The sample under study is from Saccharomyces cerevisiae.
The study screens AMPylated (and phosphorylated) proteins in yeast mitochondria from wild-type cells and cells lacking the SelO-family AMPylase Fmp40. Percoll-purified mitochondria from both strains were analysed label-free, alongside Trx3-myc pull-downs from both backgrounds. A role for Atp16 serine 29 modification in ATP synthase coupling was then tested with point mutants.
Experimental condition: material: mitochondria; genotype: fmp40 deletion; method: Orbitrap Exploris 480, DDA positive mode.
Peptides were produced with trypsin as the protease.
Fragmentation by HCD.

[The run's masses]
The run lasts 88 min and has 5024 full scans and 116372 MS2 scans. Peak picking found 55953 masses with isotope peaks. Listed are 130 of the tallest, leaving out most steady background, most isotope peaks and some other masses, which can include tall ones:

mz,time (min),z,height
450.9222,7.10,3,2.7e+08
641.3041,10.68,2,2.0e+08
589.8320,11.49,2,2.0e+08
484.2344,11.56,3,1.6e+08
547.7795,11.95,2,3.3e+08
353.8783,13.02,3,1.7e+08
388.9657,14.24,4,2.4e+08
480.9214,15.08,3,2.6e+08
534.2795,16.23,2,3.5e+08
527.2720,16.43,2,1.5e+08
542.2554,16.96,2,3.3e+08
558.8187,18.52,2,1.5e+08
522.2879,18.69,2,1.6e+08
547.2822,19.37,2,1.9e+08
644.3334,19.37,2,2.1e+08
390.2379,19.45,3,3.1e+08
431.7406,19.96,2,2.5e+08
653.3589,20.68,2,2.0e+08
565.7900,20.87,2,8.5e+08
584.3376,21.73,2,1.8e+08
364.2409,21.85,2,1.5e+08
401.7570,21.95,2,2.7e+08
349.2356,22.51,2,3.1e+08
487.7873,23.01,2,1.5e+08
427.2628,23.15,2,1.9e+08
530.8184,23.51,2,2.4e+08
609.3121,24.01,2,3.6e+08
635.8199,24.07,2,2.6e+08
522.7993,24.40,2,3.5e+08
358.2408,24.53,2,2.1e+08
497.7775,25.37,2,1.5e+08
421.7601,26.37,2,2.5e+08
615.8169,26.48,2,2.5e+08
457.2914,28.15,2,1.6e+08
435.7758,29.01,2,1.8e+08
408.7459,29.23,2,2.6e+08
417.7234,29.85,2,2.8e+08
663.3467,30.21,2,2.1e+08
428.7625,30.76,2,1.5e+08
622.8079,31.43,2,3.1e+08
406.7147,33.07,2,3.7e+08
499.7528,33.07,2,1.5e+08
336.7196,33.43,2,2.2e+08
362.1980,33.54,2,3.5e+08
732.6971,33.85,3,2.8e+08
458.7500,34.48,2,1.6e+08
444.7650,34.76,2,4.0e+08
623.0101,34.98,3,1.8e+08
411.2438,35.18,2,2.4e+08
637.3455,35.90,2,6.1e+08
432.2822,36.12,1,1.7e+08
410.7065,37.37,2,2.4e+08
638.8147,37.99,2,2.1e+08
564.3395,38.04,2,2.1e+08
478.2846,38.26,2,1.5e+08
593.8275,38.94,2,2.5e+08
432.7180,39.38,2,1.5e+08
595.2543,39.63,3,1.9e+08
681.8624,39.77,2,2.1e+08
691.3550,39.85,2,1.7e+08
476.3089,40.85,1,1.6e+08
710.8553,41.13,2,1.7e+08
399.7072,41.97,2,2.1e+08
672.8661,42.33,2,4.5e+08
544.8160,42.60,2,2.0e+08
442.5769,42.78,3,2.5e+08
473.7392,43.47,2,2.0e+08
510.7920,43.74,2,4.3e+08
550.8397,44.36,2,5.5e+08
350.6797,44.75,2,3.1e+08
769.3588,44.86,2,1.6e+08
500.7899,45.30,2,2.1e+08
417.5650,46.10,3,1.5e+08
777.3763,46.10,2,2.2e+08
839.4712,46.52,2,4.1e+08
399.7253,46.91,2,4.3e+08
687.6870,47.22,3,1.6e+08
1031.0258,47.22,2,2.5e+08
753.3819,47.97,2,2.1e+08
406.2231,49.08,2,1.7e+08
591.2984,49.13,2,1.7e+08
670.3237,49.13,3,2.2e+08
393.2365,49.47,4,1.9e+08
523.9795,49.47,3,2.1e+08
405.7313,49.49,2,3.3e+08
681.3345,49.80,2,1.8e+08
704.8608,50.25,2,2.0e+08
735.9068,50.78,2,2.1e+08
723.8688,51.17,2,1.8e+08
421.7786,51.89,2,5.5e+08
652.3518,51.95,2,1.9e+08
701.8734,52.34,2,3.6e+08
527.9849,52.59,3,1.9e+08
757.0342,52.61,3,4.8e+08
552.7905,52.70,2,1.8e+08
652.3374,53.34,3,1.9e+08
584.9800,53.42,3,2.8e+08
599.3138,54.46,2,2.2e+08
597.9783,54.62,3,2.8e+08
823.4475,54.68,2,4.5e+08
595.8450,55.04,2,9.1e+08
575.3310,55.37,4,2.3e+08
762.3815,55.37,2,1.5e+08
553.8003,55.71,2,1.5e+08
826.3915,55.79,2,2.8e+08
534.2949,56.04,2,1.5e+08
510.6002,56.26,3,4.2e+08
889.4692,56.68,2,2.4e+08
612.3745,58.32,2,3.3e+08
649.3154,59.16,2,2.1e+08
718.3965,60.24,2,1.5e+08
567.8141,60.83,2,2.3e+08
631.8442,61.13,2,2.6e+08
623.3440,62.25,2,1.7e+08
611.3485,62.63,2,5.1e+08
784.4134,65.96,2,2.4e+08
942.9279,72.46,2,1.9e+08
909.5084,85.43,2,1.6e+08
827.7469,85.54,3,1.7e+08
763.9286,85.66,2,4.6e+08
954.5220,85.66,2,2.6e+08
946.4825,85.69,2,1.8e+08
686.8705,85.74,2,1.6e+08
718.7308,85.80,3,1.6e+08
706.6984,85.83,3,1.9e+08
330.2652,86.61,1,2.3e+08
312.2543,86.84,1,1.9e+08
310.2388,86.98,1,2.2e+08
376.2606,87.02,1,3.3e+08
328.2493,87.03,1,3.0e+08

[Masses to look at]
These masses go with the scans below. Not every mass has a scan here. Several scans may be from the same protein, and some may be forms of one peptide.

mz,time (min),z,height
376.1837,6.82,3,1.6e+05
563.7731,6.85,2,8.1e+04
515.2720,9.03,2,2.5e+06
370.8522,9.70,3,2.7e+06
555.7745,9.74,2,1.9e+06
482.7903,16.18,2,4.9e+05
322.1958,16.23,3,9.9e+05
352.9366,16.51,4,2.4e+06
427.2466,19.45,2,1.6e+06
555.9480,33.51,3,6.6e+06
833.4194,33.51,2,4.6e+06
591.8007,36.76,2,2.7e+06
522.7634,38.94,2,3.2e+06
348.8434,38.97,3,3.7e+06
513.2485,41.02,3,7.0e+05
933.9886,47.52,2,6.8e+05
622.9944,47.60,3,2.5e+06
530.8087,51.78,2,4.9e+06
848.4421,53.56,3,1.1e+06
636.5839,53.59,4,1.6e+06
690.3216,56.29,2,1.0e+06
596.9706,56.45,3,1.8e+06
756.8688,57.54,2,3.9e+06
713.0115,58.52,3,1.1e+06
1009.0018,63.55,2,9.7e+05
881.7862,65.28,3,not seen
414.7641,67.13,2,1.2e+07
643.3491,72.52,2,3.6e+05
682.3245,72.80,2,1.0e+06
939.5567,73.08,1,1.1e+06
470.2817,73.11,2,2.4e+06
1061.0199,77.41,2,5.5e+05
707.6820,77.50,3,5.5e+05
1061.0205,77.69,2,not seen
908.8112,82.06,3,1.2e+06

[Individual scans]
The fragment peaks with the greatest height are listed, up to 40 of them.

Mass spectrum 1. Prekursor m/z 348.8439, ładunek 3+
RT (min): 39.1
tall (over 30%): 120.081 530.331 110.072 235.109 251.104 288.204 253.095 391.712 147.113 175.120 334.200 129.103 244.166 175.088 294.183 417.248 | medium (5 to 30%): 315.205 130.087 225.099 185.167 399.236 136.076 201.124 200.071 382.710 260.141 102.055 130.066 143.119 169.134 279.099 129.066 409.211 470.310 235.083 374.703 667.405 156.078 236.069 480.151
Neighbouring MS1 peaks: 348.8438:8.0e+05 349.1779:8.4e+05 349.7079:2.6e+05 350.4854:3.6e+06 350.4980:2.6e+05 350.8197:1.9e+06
Possible identities: {"DFDHLELR": 0.99}
Peak annotations: 120.081 immonium F, 530.331 y4, 110.072 immonium H, 235.109 a2, 288.204 y2, 253.095 internal DH, 391.712 y6(2+), 175.120 y1, 334.200 y5(2+), 417.248 y3, 225.099 internal DH-28, 399.236 y3-18, 382.710 y6-18(2+), 102.055 immonium E

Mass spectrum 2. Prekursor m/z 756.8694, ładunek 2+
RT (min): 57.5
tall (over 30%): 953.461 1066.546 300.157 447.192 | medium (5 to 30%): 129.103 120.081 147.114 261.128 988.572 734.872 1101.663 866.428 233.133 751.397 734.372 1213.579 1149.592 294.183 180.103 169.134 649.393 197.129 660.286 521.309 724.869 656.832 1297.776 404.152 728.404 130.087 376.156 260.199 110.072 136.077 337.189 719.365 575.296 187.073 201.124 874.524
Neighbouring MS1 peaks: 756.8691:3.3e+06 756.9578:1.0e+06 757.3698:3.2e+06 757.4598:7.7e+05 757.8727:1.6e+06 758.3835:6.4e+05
Possible identities: {"ADIM(+15.99)ISDTENLFK": 0.99}
Peak annotations: 953.461 y8, 1066.546 y9, 300.157 b3, 447.192 b4, 129.103 y1-18, 120.081 immonium F, 147.114 y1, 261.128 internal IM(+15.99), 866.428 y7, 233.133 internal IM(+15.99)-28, 751.397 y6, 734.372 y6-17, 1213.579 y10, 294.183 y2, 521.309 y4, 724.869 parent-64(2+), 130.087 y1-17, 376.156 internal DIM(+15.99), 187.073 b2, 201.124 internal IS

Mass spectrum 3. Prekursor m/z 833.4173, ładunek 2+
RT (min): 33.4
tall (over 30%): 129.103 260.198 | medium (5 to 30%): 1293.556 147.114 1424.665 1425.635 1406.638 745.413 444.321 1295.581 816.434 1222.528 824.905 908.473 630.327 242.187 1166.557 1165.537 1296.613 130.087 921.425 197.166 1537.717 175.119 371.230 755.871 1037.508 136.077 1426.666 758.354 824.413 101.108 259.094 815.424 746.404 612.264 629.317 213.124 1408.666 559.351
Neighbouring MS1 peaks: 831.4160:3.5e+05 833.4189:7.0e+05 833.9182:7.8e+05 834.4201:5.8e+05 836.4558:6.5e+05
Possible identities: {"KIEEEEYGEDAILK": 0.99}
Peak annotations: 129.103 y1-18, 260.198 y2, 1293.556 b11, 147.114 y1, 1424.665 y12, 1406.638 b12, 745.413 y7, 444.321 y4, 1222.528 b10, 824.905 parent-17(2+), 908.473 y8, 242.187 b2, 1166.557 y10, 130.087 y1-17, 921.425 b7, 1537.717 y13, 371.230 b3, 1037.508 y9, 136.077 immonium Y, 758.354 b6, 824.413 parent-18(2+), 101.108 a1, 259.094 internal EE, 629.317 b5, 559.351 y5

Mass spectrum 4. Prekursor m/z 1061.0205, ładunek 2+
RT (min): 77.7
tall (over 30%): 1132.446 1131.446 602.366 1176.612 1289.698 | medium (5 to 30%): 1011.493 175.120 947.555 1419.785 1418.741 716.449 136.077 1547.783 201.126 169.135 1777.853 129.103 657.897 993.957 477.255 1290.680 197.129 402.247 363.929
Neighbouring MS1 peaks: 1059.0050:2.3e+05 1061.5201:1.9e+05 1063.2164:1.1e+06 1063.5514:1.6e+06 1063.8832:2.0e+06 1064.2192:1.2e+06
Possible identities: {"VPM(+15.99)TEEELDNMTLSLINR": 0.99}
Peak annotations: 602.366 y5, 1176.612 y10, 1289.698 y11, 1011.493 y17(2+), 175.120 y1, 1418.741 y12, 1547.783 y13, 201.126 internal LS, 169.135 a2, 197.129 b2, 402.247 y3

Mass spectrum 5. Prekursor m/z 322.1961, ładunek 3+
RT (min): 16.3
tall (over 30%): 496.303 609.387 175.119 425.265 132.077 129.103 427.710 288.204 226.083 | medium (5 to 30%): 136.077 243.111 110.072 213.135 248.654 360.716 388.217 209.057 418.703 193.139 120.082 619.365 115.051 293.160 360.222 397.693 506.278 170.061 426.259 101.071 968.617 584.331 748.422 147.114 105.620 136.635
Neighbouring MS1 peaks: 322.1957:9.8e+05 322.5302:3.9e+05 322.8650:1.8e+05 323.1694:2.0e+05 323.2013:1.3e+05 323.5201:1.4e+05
Possible identities: {"INQLAHLR": 0.99}
Peak annotations: 496.303 y4, 609.387 y5, 175.119 y1, 425.265 y3, 288.204 y2, 243.111 internal NQ, 110.072 immonium H, 213.135 y3(2+), 248.654 y4(2+), 360.716 y6-17(2+), 101.071 immonium Q

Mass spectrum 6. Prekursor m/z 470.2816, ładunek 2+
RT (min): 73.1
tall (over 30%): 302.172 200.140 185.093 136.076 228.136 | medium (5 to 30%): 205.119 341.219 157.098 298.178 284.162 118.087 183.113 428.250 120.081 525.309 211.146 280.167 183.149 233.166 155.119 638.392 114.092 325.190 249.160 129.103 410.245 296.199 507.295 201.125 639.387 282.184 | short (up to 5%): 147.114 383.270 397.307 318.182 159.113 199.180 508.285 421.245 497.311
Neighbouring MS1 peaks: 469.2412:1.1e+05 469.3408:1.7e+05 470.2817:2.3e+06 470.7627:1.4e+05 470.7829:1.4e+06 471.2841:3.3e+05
Possible identities: {"STLIPPPSK": 0.98}
Peak annotations: 302.172 b3, 284.162 b3-18, 428.250 y4, 525.309 y5, 638.392 y6, 129.103 y1-18, 410.245 y4-18, 507.295 y5-18, 147.114 y1, 508.285 y5-17

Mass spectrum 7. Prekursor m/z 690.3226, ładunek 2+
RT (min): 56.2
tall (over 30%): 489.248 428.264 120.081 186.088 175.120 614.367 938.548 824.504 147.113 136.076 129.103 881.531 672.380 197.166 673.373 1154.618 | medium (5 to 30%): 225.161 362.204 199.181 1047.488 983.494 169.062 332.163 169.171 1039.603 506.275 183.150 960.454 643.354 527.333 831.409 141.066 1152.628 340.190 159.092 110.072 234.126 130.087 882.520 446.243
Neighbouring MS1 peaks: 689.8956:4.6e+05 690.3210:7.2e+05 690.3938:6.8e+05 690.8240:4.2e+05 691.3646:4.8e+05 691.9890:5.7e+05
Possible identities: {"ANFSEYM(+15.99)NFLK": 0.99}
Peak annotations: 120.081 immonium F, 186.088 b2, 147.113 y1, 136.076 immonium Y, 129.103 y1-18, 1047.488 y8, 983.494 y8-64, 169.062 b2-17, 960.454 y7, 831.409 y6, 130.087 y1-17

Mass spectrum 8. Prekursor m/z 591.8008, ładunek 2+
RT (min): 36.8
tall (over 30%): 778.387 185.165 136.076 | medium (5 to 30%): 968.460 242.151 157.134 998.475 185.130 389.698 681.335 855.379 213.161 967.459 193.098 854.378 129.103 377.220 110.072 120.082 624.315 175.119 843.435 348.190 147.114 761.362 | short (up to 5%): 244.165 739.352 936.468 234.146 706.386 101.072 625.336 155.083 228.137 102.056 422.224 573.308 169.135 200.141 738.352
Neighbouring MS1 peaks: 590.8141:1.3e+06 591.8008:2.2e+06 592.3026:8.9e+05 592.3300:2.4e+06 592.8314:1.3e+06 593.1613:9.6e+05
Possible identities: {"ALGYPGFSQSR": 0.99}
Peak annotations: 778.387 y7, 136.076 immonium Y, 242.151 b3, 157.134 a2, 998.475 y9, 185.130 b2, 389.698 y7(2+), 681.335 y6, 120.082 immonium F, 624.315 y5, 175.119 y1, 761.362 y7-17, 101.072 immonium Q, 155.083 internal PG

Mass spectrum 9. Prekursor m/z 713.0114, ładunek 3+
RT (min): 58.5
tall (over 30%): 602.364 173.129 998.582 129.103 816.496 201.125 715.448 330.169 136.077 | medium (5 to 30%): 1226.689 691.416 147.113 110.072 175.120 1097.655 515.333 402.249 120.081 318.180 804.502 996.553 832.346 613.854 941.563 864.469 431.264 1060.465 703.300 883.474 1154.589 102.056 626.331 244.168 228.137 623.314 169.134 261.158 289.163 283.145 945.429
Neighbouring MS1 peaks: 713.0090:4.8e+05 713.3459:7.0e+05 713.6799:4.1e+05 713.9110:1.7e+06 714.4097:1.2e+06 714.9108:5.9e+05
Compared with scan 4, the neutral mass is about 15.99 Da heavier. The peaks in common include that scan's y1, y3 and y5.
Possible identities: {"VPM(+15.99)TEEELDNM(+15.99)TLSLINR": 0.99}
Peak annotations: 602.364 y5, 816.496 y7, 715.448 y6, 175.120 y1, 515.333 y4, 402.249 y3, 832.346 b7, 1060.465 b9, 703.300 b6, 102.056 immonium E, 169.134 a2, 289.163 y2, 945.429 b8

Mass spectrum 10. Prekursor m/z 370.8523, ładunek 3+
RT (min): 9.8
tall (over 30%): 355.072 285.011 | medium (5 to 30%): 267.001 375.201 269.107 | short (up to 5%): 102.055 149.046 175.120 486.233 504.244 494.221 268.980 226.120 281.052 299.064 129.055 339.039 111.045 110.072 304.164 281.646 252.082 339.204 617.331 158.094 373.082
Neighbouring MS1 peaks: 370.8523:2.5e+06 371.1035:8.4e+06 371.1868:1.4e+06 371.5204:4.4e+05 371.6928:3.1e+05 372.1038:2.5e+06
Possible identities: {"MHPQLEAER": 0.90}
Peak annotations: 375.201 y3, 269.107 b2, 102.055 immonium E, 175.120 y1, 486.233 y4-18, 504.244 y4, 494.221 b4, 110.072 immonium H, 304.164 y2, 617.331 y5, 158.094 y1-17

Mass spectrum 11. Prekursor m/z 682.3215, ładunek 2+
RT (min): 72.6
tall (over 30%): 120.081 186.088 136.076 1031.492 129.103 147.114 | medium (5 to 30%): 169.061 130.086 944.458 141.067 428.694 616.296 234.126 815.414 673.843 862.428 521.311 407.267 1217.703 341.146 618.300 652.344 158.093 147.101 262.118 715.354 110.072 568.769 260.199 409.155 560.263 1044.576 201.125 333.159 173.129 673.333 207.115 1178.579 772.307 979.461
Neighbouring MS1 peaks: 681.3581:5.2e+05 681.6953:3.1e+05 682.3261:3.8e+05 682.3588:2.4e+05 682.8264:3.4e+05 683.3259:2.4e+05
Relative to scan 7, this peptide measures about 16.00 Da lighter. The peaks in common include scan 7's b2 and y1. Shifted by that mass: that scan's y6 to 815.414, y7 to 944.458, y8 to 1031.492.
Possible identities: {"ANFSEYMNFLK": 0.99}
Peak annotations: 120.081 immonium F, 186.088 b2, 136.076 immonium Y, 1031.492 y8, 129.103 y1-18, 147.114 y1, 169.061 b2-17, 130.086 y1-17, 944.458 y7, 234.126 internal NF-28, 815.414 y6, 521.311 y4, 407.267 y3, 652.344 y5, 158.093 a2, 262.118 internal NF, 260.199 y2, 409.155 internal YMN, 333.159 b3

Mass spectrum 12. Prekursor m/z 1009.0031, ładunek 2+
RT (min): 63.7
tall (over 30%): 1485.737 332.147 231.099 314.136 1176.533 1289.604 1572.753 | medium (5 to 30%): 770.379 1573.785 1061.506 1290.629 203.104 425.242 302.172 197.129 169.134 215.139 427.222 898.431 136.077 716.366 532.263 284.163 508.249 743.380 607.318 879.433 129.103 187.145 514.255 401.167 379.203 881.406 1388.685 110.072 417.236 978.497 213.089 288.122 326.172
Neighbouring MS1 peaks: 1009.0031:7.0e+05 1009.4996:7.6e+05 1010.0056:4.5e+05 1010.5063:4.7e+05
Possible identities: {"TETLSPVIDYQYVETMK": 0.99}
Peak annotations: 1485.737 y12, 332.147 b3, 231.099 b2, 314.136 b3-18, 1176.533 y9, 1289.604 y10, 1572.753 y13, 770.379 y6, 1061.506 y8, 203.104 a2, 425.242 internal PVID, 302.172 internal TLS, 197.129 internal PV, 169.134 internal PV-28, 215.139 internal TL, 427.222 b4-18, 898.431 y7, 136.077 immonium Y, 716.366 internal PVIDYQ, 532.263 b5, 284.163 internal SPV, 508.249 y4, 743.380 y12(2+), 607.318 y5, 129.103 y1-18, 187.145 internal TL-28, 514.255 b5-18, 379.203 y3, 881.406 y7-17, 1388.685 y11, 213.089 b2-18

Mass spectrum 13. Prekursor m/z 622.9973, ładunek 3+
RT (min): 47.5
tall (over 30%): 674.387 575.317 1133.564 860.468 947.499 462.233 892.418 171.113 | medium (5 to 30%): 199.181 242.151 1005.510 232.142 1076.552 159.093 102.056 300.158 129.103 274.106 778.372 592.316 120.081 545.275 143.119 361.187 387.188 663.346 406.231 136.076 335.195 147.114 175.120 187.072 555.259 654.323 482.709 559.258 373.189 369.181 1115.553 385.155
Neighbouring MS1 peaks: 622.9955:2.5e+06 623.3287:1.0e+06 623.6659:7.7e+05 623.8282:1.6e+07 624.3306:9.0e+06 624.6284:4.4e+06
Possible identities: {"LISSEKEYSNIVEDIK": 0.60}
Peak annotations: 1133.564 b10-18, 199.181 a2, 102.056 immonium E, 129.103 y1-18, 136.076 immonium Y, 147.114 y1
Probably mixed in: IGESWVITEGR, 2+, precursor 623.83. Ions: 171.113 b2, 175.120 y1, 232.142 y2, 300.158 b3, 387.188 b4, 462.233 y4, 575.317 y5, 674.387 y6, 860.468 y7, 947.499 y8

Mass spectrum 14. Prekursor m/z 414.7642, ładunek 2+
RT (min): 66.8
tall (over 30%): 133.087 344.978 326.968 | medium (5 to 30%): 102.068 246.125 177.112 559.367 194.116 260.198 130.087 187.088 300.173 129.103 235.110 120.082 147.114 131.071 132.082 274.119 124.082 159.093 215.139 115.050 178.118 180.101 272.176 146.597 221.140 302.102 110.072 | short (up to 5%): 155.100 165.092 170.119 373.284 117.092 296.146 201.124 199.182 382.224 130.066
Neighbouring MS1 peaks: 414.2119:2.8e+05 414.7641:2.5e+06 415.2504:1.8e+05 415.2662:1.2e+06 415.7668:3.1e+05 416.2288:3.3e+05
Possible identities: no confident match

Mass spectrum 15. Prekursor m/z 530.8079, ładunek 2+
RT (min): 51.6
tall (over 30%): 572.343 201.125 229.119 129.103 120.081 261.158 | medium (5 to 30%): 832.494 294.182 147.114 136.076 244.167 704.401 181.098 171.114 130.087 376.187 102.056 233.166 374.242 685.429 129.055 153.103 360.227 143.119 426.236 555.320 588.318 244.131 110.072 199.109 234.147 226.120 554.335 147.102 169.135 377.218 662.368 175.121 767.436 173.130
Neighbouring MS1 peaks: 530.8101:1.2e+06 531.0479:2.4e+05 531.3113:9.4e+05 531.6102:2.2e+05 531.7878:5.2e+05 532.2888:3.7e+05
Possible identities: {"VEFLPTLNK": 0.99}
Peak annotations: 572.343 y5, 201.125 a2, 229.119 b2, 129.103 y1-18, 120.081 immonium F, 261.158 y2, 832.494 y7, 147.114 y1, 181.098 internal PT-18, 171.114 internal PT-28, 130.087 y1-17, 376.187 b3, 102.056 immonium E, 374.242 y3, 685.429 y6, 426.236 internal PTLN, 555.320 y5-17, 244.131 y2-17, 199.109 internal PT, 554.335 y5-18

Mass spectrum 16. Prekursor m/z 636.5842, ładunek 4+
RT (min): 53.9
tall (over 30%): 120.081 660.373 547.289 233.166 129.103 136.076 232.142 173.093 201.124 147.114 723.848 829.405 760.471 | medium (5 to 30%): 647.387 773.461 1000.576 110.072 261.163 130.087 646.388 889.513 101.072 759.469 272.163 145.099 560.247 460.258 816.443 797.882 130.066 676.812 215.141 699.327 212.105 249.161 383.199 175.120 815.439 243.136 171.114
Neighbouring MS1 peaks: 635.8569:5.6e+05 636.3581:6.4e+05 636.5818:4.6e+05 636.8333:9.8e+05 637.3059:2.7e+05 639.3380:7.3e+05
Possible identities: {"FLGNPATLHHEDNPNLLLSIN(+0.98)GR": 0.90}
Peak annotations: 120.081 immonium F, 660.373 y6, 547.289 y5, 233.166 a2, 232.142 y2, 173.093 internal AT, 201.124 internal LS, 723.848 b13(2+), 829.405 b15(2+), 773.461 y7, 1000.576 y9, 110.072 immonium H, 261.163 b2, 145.099 internal AT-28, 460.258 y4, 215.141 internal TL, 212.105 internal NP, 175.120 y1, 171.114 internal LG

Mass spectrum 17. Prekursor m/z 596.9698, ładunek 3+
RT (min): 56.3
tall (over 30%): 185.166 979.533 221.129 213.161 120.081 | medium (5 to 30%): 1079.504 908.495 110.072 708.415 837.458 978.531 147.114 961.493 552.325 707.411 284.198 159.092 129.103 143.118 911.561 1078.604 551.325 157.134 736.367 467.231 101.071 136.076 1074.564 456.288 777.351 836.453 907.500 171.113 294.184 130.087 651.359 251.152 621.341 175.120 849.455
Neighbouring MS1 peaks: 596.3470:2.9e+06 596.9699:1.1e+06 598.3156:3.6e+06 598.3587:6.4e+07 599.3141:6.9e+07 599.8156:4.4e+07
Possible identities: {"TFSELHLALSENNWK": 0.60}
Peak annotations: 221.129 a2, 120.081 immonium F, 110.072 immonium H, 147.114 y1, 159.092 immonium W, 129.103 y1-18, 1074.564 y9, 777.351 y6, 130.087 y1-17

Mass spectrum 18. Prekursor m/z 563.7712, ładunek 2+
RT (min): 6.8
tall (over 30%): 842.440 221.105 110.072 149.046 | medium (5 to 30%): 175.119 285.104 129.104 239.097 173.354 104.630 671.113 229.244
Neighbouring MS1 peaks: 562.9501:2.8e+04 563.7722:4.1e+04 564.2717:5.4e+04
Possible identities: {"M(+15.99)HPQLEAER": 0.90}
Peak annotations: 842.440 y7, 221.105 b2-64, 110.072 immonium H, 175.119 y1, 285.104 b2

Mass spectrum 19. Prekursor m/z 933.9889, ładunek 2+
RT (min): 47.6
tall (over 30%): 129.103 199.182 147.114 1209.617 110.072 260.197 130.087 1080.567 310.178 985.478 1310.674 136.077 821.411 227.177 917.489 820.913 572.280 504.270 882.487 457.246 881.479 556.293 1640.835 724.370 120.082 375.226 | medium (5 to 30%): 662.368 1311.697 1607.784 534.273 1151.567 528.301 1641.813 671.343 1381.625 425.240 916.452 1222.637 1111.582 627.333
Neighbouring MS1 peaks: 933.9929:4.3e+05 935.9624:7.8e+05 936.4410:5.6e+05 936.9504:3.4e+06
Possible identities: {"LISSEKEYSNIVEDIK": 0.99}
Peak annotations: 129.103 y1-18, 199.182 a2, 147.114 y1, 1209.617 y10, 260.197 y2, 130.087 y1-17, 1080.567 y9, 136.077 immonium Y, 821.411 y14(2+) 13C, 227.177 b2, 917.489 y8, 820.913 y14(2+), 504.270 y4, 375.226 y3, 1607.784 b14, 1151.567 b10

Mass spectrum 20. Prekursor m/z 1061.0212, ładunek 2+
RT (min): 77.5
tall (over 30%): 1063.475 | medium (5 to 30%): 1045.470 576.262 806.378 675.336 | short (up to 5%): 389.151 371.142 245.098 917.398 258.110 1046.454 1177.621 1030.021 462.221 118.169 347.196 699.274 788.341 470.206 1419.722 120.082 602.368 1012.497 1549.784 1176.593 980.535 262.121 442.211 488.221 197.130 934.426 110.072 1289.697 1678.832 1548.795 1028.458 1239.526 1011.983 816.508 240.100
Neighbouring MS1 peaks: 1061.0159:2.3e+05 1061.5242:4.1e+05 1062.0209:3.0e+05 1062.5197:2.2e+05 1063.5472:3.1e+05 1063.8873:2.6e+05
The same precursor as scan 4 and at about the same time. The peaks in common include scan 4's b2, y5 and y11.
Possible identities: {"VPM(+15.99)TEEELDNMTLSLINR": 0.85}
Peak annotations: 602.368 y5, 197.130 b2, 1289.697 y11, 816.508 y7

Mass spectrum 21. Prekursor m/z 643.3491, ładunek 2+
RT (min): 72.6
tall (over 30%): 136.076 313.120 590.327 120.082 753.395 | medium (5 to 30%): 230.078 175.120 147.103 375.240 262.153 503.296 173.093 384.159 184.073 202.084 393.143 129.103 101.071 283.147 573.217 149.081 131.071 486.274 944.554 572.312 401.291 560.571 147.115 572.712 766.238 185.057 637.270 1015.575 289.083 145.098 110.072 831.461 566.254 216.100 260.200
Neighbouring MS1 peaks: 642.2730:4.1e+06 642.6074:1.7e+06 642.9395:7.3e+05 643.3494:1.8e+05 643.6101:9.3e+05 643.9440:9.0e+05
Possible identities: no peptide assigned

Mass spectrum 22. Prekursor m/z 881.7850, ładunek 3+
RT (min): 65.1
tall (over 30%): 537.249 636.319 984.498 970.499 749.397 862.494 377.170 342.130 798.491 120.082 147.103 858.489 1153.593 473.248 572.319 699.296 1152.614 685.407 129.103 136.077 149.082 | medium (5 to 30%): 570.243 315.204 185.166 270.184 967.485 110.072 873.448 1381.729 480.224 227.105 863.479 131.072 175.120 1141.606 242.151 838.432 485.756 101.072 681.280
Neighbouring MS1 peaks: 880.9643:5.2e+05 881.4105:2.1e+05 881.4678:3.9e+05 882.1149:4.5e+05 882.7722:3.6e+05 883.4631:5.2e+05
Possible identities: {"QALKDADIEPEDIDEVILVGGM(+15.99)TR": 0.90}
Peak annotations: 537.249 y5, 636.319 y6, 984.498 b9, 749.397 y7, 862.494 y8, 342.130 internal PED, 798.491 y8-64, 473.248 y5-64, 572.319 y6-64, 685.407 y7-64, 570.243 internal PEDID, 270.184 internal LVG, 967.485 b9-17, 480.224 y4, 175.120 y1, 838.432 b8-17, 101.072 a1

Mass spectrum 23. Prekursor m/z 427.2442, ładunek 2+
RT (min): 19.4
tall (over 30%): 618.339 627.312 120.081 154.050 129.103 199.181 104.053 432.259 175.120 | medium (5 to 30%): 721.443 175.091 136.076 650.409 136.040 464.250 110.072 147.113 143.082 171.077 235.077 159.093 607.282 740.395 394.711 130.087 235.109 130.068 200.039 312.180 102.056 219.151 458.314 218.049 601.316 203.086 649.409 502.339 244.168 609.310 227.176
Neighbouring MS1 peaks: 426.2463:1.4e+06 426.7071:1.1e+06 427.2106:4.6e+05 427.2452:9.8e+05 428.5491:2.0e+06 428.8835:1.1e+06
Possible identities: {"LLYTTSR": 0.95}
Peak annotations: 627.312 y5, 199.181 a2, 175.120 y1, 136.076 immonium Y, 464.250 y4, 740.395 y6, 227.176 b2

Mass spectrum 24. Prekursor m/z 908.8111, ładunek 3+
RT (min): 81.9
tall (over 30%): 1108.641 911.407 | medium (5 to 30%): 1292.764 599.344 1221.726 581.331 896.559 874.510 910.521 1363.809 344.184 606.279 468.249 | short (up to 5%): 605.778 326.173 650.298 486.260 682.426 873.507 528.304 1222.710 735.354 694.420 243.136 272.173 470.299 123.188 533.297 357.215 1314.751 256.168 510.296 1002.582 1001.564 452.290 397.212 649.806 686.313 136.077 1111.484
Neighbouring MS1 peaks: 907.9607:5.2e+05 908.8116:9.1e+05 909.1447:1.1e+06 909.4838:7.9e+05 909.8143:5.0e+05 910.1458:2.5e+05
Possible identities: {"SPNSSVNPDETVALGAAIQGGILSGEIK": 0.60}
Peak annotations: 873.507 y9, 533.297 y5, 1001.564 y10, 686.313 b7

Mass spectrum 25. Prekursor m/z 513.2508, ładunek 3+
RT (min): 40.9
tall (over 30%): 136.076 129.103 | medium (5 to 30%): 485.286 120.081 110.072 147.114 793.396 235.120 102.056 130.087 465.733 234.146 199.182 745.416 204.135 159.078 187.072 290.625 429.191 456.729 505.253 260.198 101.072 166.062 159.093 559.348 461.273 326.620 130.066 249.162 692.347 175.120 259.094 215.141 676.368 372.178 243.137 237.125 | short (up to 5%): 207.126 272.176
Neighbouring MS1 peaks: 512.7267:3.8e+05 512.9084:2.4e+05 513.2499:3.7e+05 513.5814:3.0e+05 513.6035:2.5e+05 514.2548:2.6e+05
Against scan 3, the neutral mass is about 128.09 Da lighter. Recurring here: that scan's y1, y2, y5 and y7. Moved by the same mass: scan 3's b3 to 243.137 (b2 here).
Possible identities: {"IEEEEYGEDAILK": 0.99}
Peak annotations: 136.076 immonium Y, 129.103 y1-18, 147.114 y1, 102.056 immonium E, 130.087 y1-17, 745.416 y7, 260.198 y2, 559.348 y5, 215.141 a2, 372.178 b3, 243.137 b2

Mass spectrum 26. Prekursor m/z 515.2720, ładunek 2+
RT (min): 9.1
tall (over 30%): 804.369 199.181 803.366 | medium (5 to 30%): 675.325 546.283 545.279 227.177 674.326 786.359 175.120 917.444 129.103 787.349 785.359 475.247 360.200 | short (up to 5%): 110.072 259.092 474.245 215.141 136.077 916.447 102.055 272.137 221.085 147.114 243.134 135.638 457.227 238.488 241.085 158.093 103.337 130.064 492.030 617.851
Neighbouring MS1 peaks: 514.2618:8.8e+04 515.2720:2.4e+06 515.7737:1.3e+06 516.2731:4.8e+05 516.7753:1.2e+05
Possible identities: {"LIEEANANR": 0.99}
Peak annotations: 199.181 a2, 803.366 y7, 545.279 y5, 227.177 b2, 674.326 y6, 175.120 y1, 785.359 y7-18, 360.200 y3, 259.092 internal EE, 474.245 y4, 215.141 internal IE-28, 916.447 y8, 102.055 immonium E, 272.137 y2-17, 243.134 internal IE, 241.085 internal EE-18, 158.093 y1-17

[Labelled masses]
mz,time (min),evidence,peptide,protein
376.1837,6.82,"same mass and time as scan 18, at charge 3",M(+15.99)HPQLEAER,CMC2
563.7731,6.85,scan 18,M(+15.99)HPQLEAER,CMC2
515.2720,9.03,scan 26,LIEEANANR,SSQ1
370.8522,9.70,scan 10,MHPQLEAER,CMC2
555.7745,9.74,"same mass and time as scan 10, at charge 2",MHPQLEAER,CMC2
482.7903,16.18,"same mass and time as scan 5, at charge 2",INQLAHLR,CBS1
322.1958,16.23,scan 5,INQLAHLR,CBS1
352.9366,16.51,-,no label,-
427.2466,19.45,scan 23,LLYTTSR,CBS1
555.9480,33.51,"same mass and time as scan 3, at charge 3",KIEEEEYGEDAILK,CMC2
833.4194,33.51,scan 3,KIEEEEYGEDAILK,CMC2
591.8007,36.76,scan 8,ALGYPGFSQSR,MSK1
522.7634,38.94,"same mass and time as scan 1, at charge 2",DFDHLELR,MSK1
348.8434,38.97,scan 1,DFDHLELR,MSK1
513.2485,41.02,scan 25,IEEEEYGEDAILK,CMC2
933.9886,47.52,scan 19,LISSEKEYSNIVEDIK,SSQ1
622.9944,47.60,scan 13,LISSEKEYSNIVEDIK (uncertain),"SSQ1, if the peptide is right"
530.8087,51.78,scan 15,VEFLPTLNK,MSK1
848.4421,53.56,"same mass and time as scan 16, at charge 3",FLGNPATLHHEDNPNLLLSIN(+0.98)GR,MSK1
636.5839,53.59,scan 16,FLGNPATLHHEDNPNLLLSIN(+0.98)GR,MSK1
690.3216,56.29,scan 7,ANFSEYM(+15.99)NFLK,MSK1
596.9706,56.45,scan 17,TFSELHLALSENNWK (uncertain),"MSK1, if the peptide is right"
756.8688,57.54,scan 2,ADIM(+15.99)ISDTENLFK,SSQ1
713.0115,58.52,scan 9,VPM(+15.99)TEEELDNM(+15.99)TLSLINR,SSQ1
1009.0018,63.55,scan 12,TETLSPVIDYQYVETMK,MSK1
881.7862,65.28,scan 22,QALKDADIEPEDIDEVILVGGM(+15.99)TR,SSQ1
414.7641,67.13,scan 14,no label,-
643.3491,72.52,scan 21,no label,-
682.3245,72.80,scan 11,ANFSEYMNFLK,MSK1
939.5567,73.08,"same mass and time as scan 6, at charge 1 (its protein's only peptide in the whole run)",STLIPPPSK,RSA4 (rests on one peptide)
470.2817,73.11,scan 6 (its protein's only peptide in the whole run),STLIPPPSK,RSA4 (rests on one peptide)
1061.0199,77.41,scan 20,VPM(+15.99)TEEELDNMTLSLINR,SSQ1
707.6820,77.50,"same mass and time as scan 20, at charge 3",VPM(+15.99)TEEELDNMTLSLINR,SSQ1
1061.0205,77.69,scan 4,VPM(+15.99)TEEELDNMTLSLINR,SSQ1
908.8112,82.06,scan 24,SPNSSVNPDETVALGAAIQGGILSGEIK (uncertain),"SSQ1, if the peptide is right"

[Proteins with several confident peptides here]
- Scans 1, 7, 8, 11, 12, 15 and 16: 6 peptides of Lysine--tRNA ligase, mitochondrial (MSK1, P32048). These scans cover residues 84-106, 152-162, 169-179, 272-279, 379-387 and 519-535 of its 576 residues. Scan 17 may belong here too.
- Scans 2, 4, 9, 19, 20, 22 and 26: 5 peptides of Iron-sulfur cluster biogenesis chaperone, mitochondrial (SSQ1, Q05931). These scans cover residues 334-351, 358-381, 551-559, 575-587 and 592-607 of its 657 residues. Scans 13 and 24 may belong here too.
- Scans 3, 10, 18 and 25: 3 peptides of COX assembly mitochondrial protein 2 (CMC2, Q3E7A4). These scans cover residues 1-9 and 75-88 of its 109 residues.
- Scans 5 and 23: 2 peptides of Cytochrome b translational activator protein CBS1, mitochondrial (CBS1, P14066). These scans cover residues 65-71 and 156-163 of its 229 residues.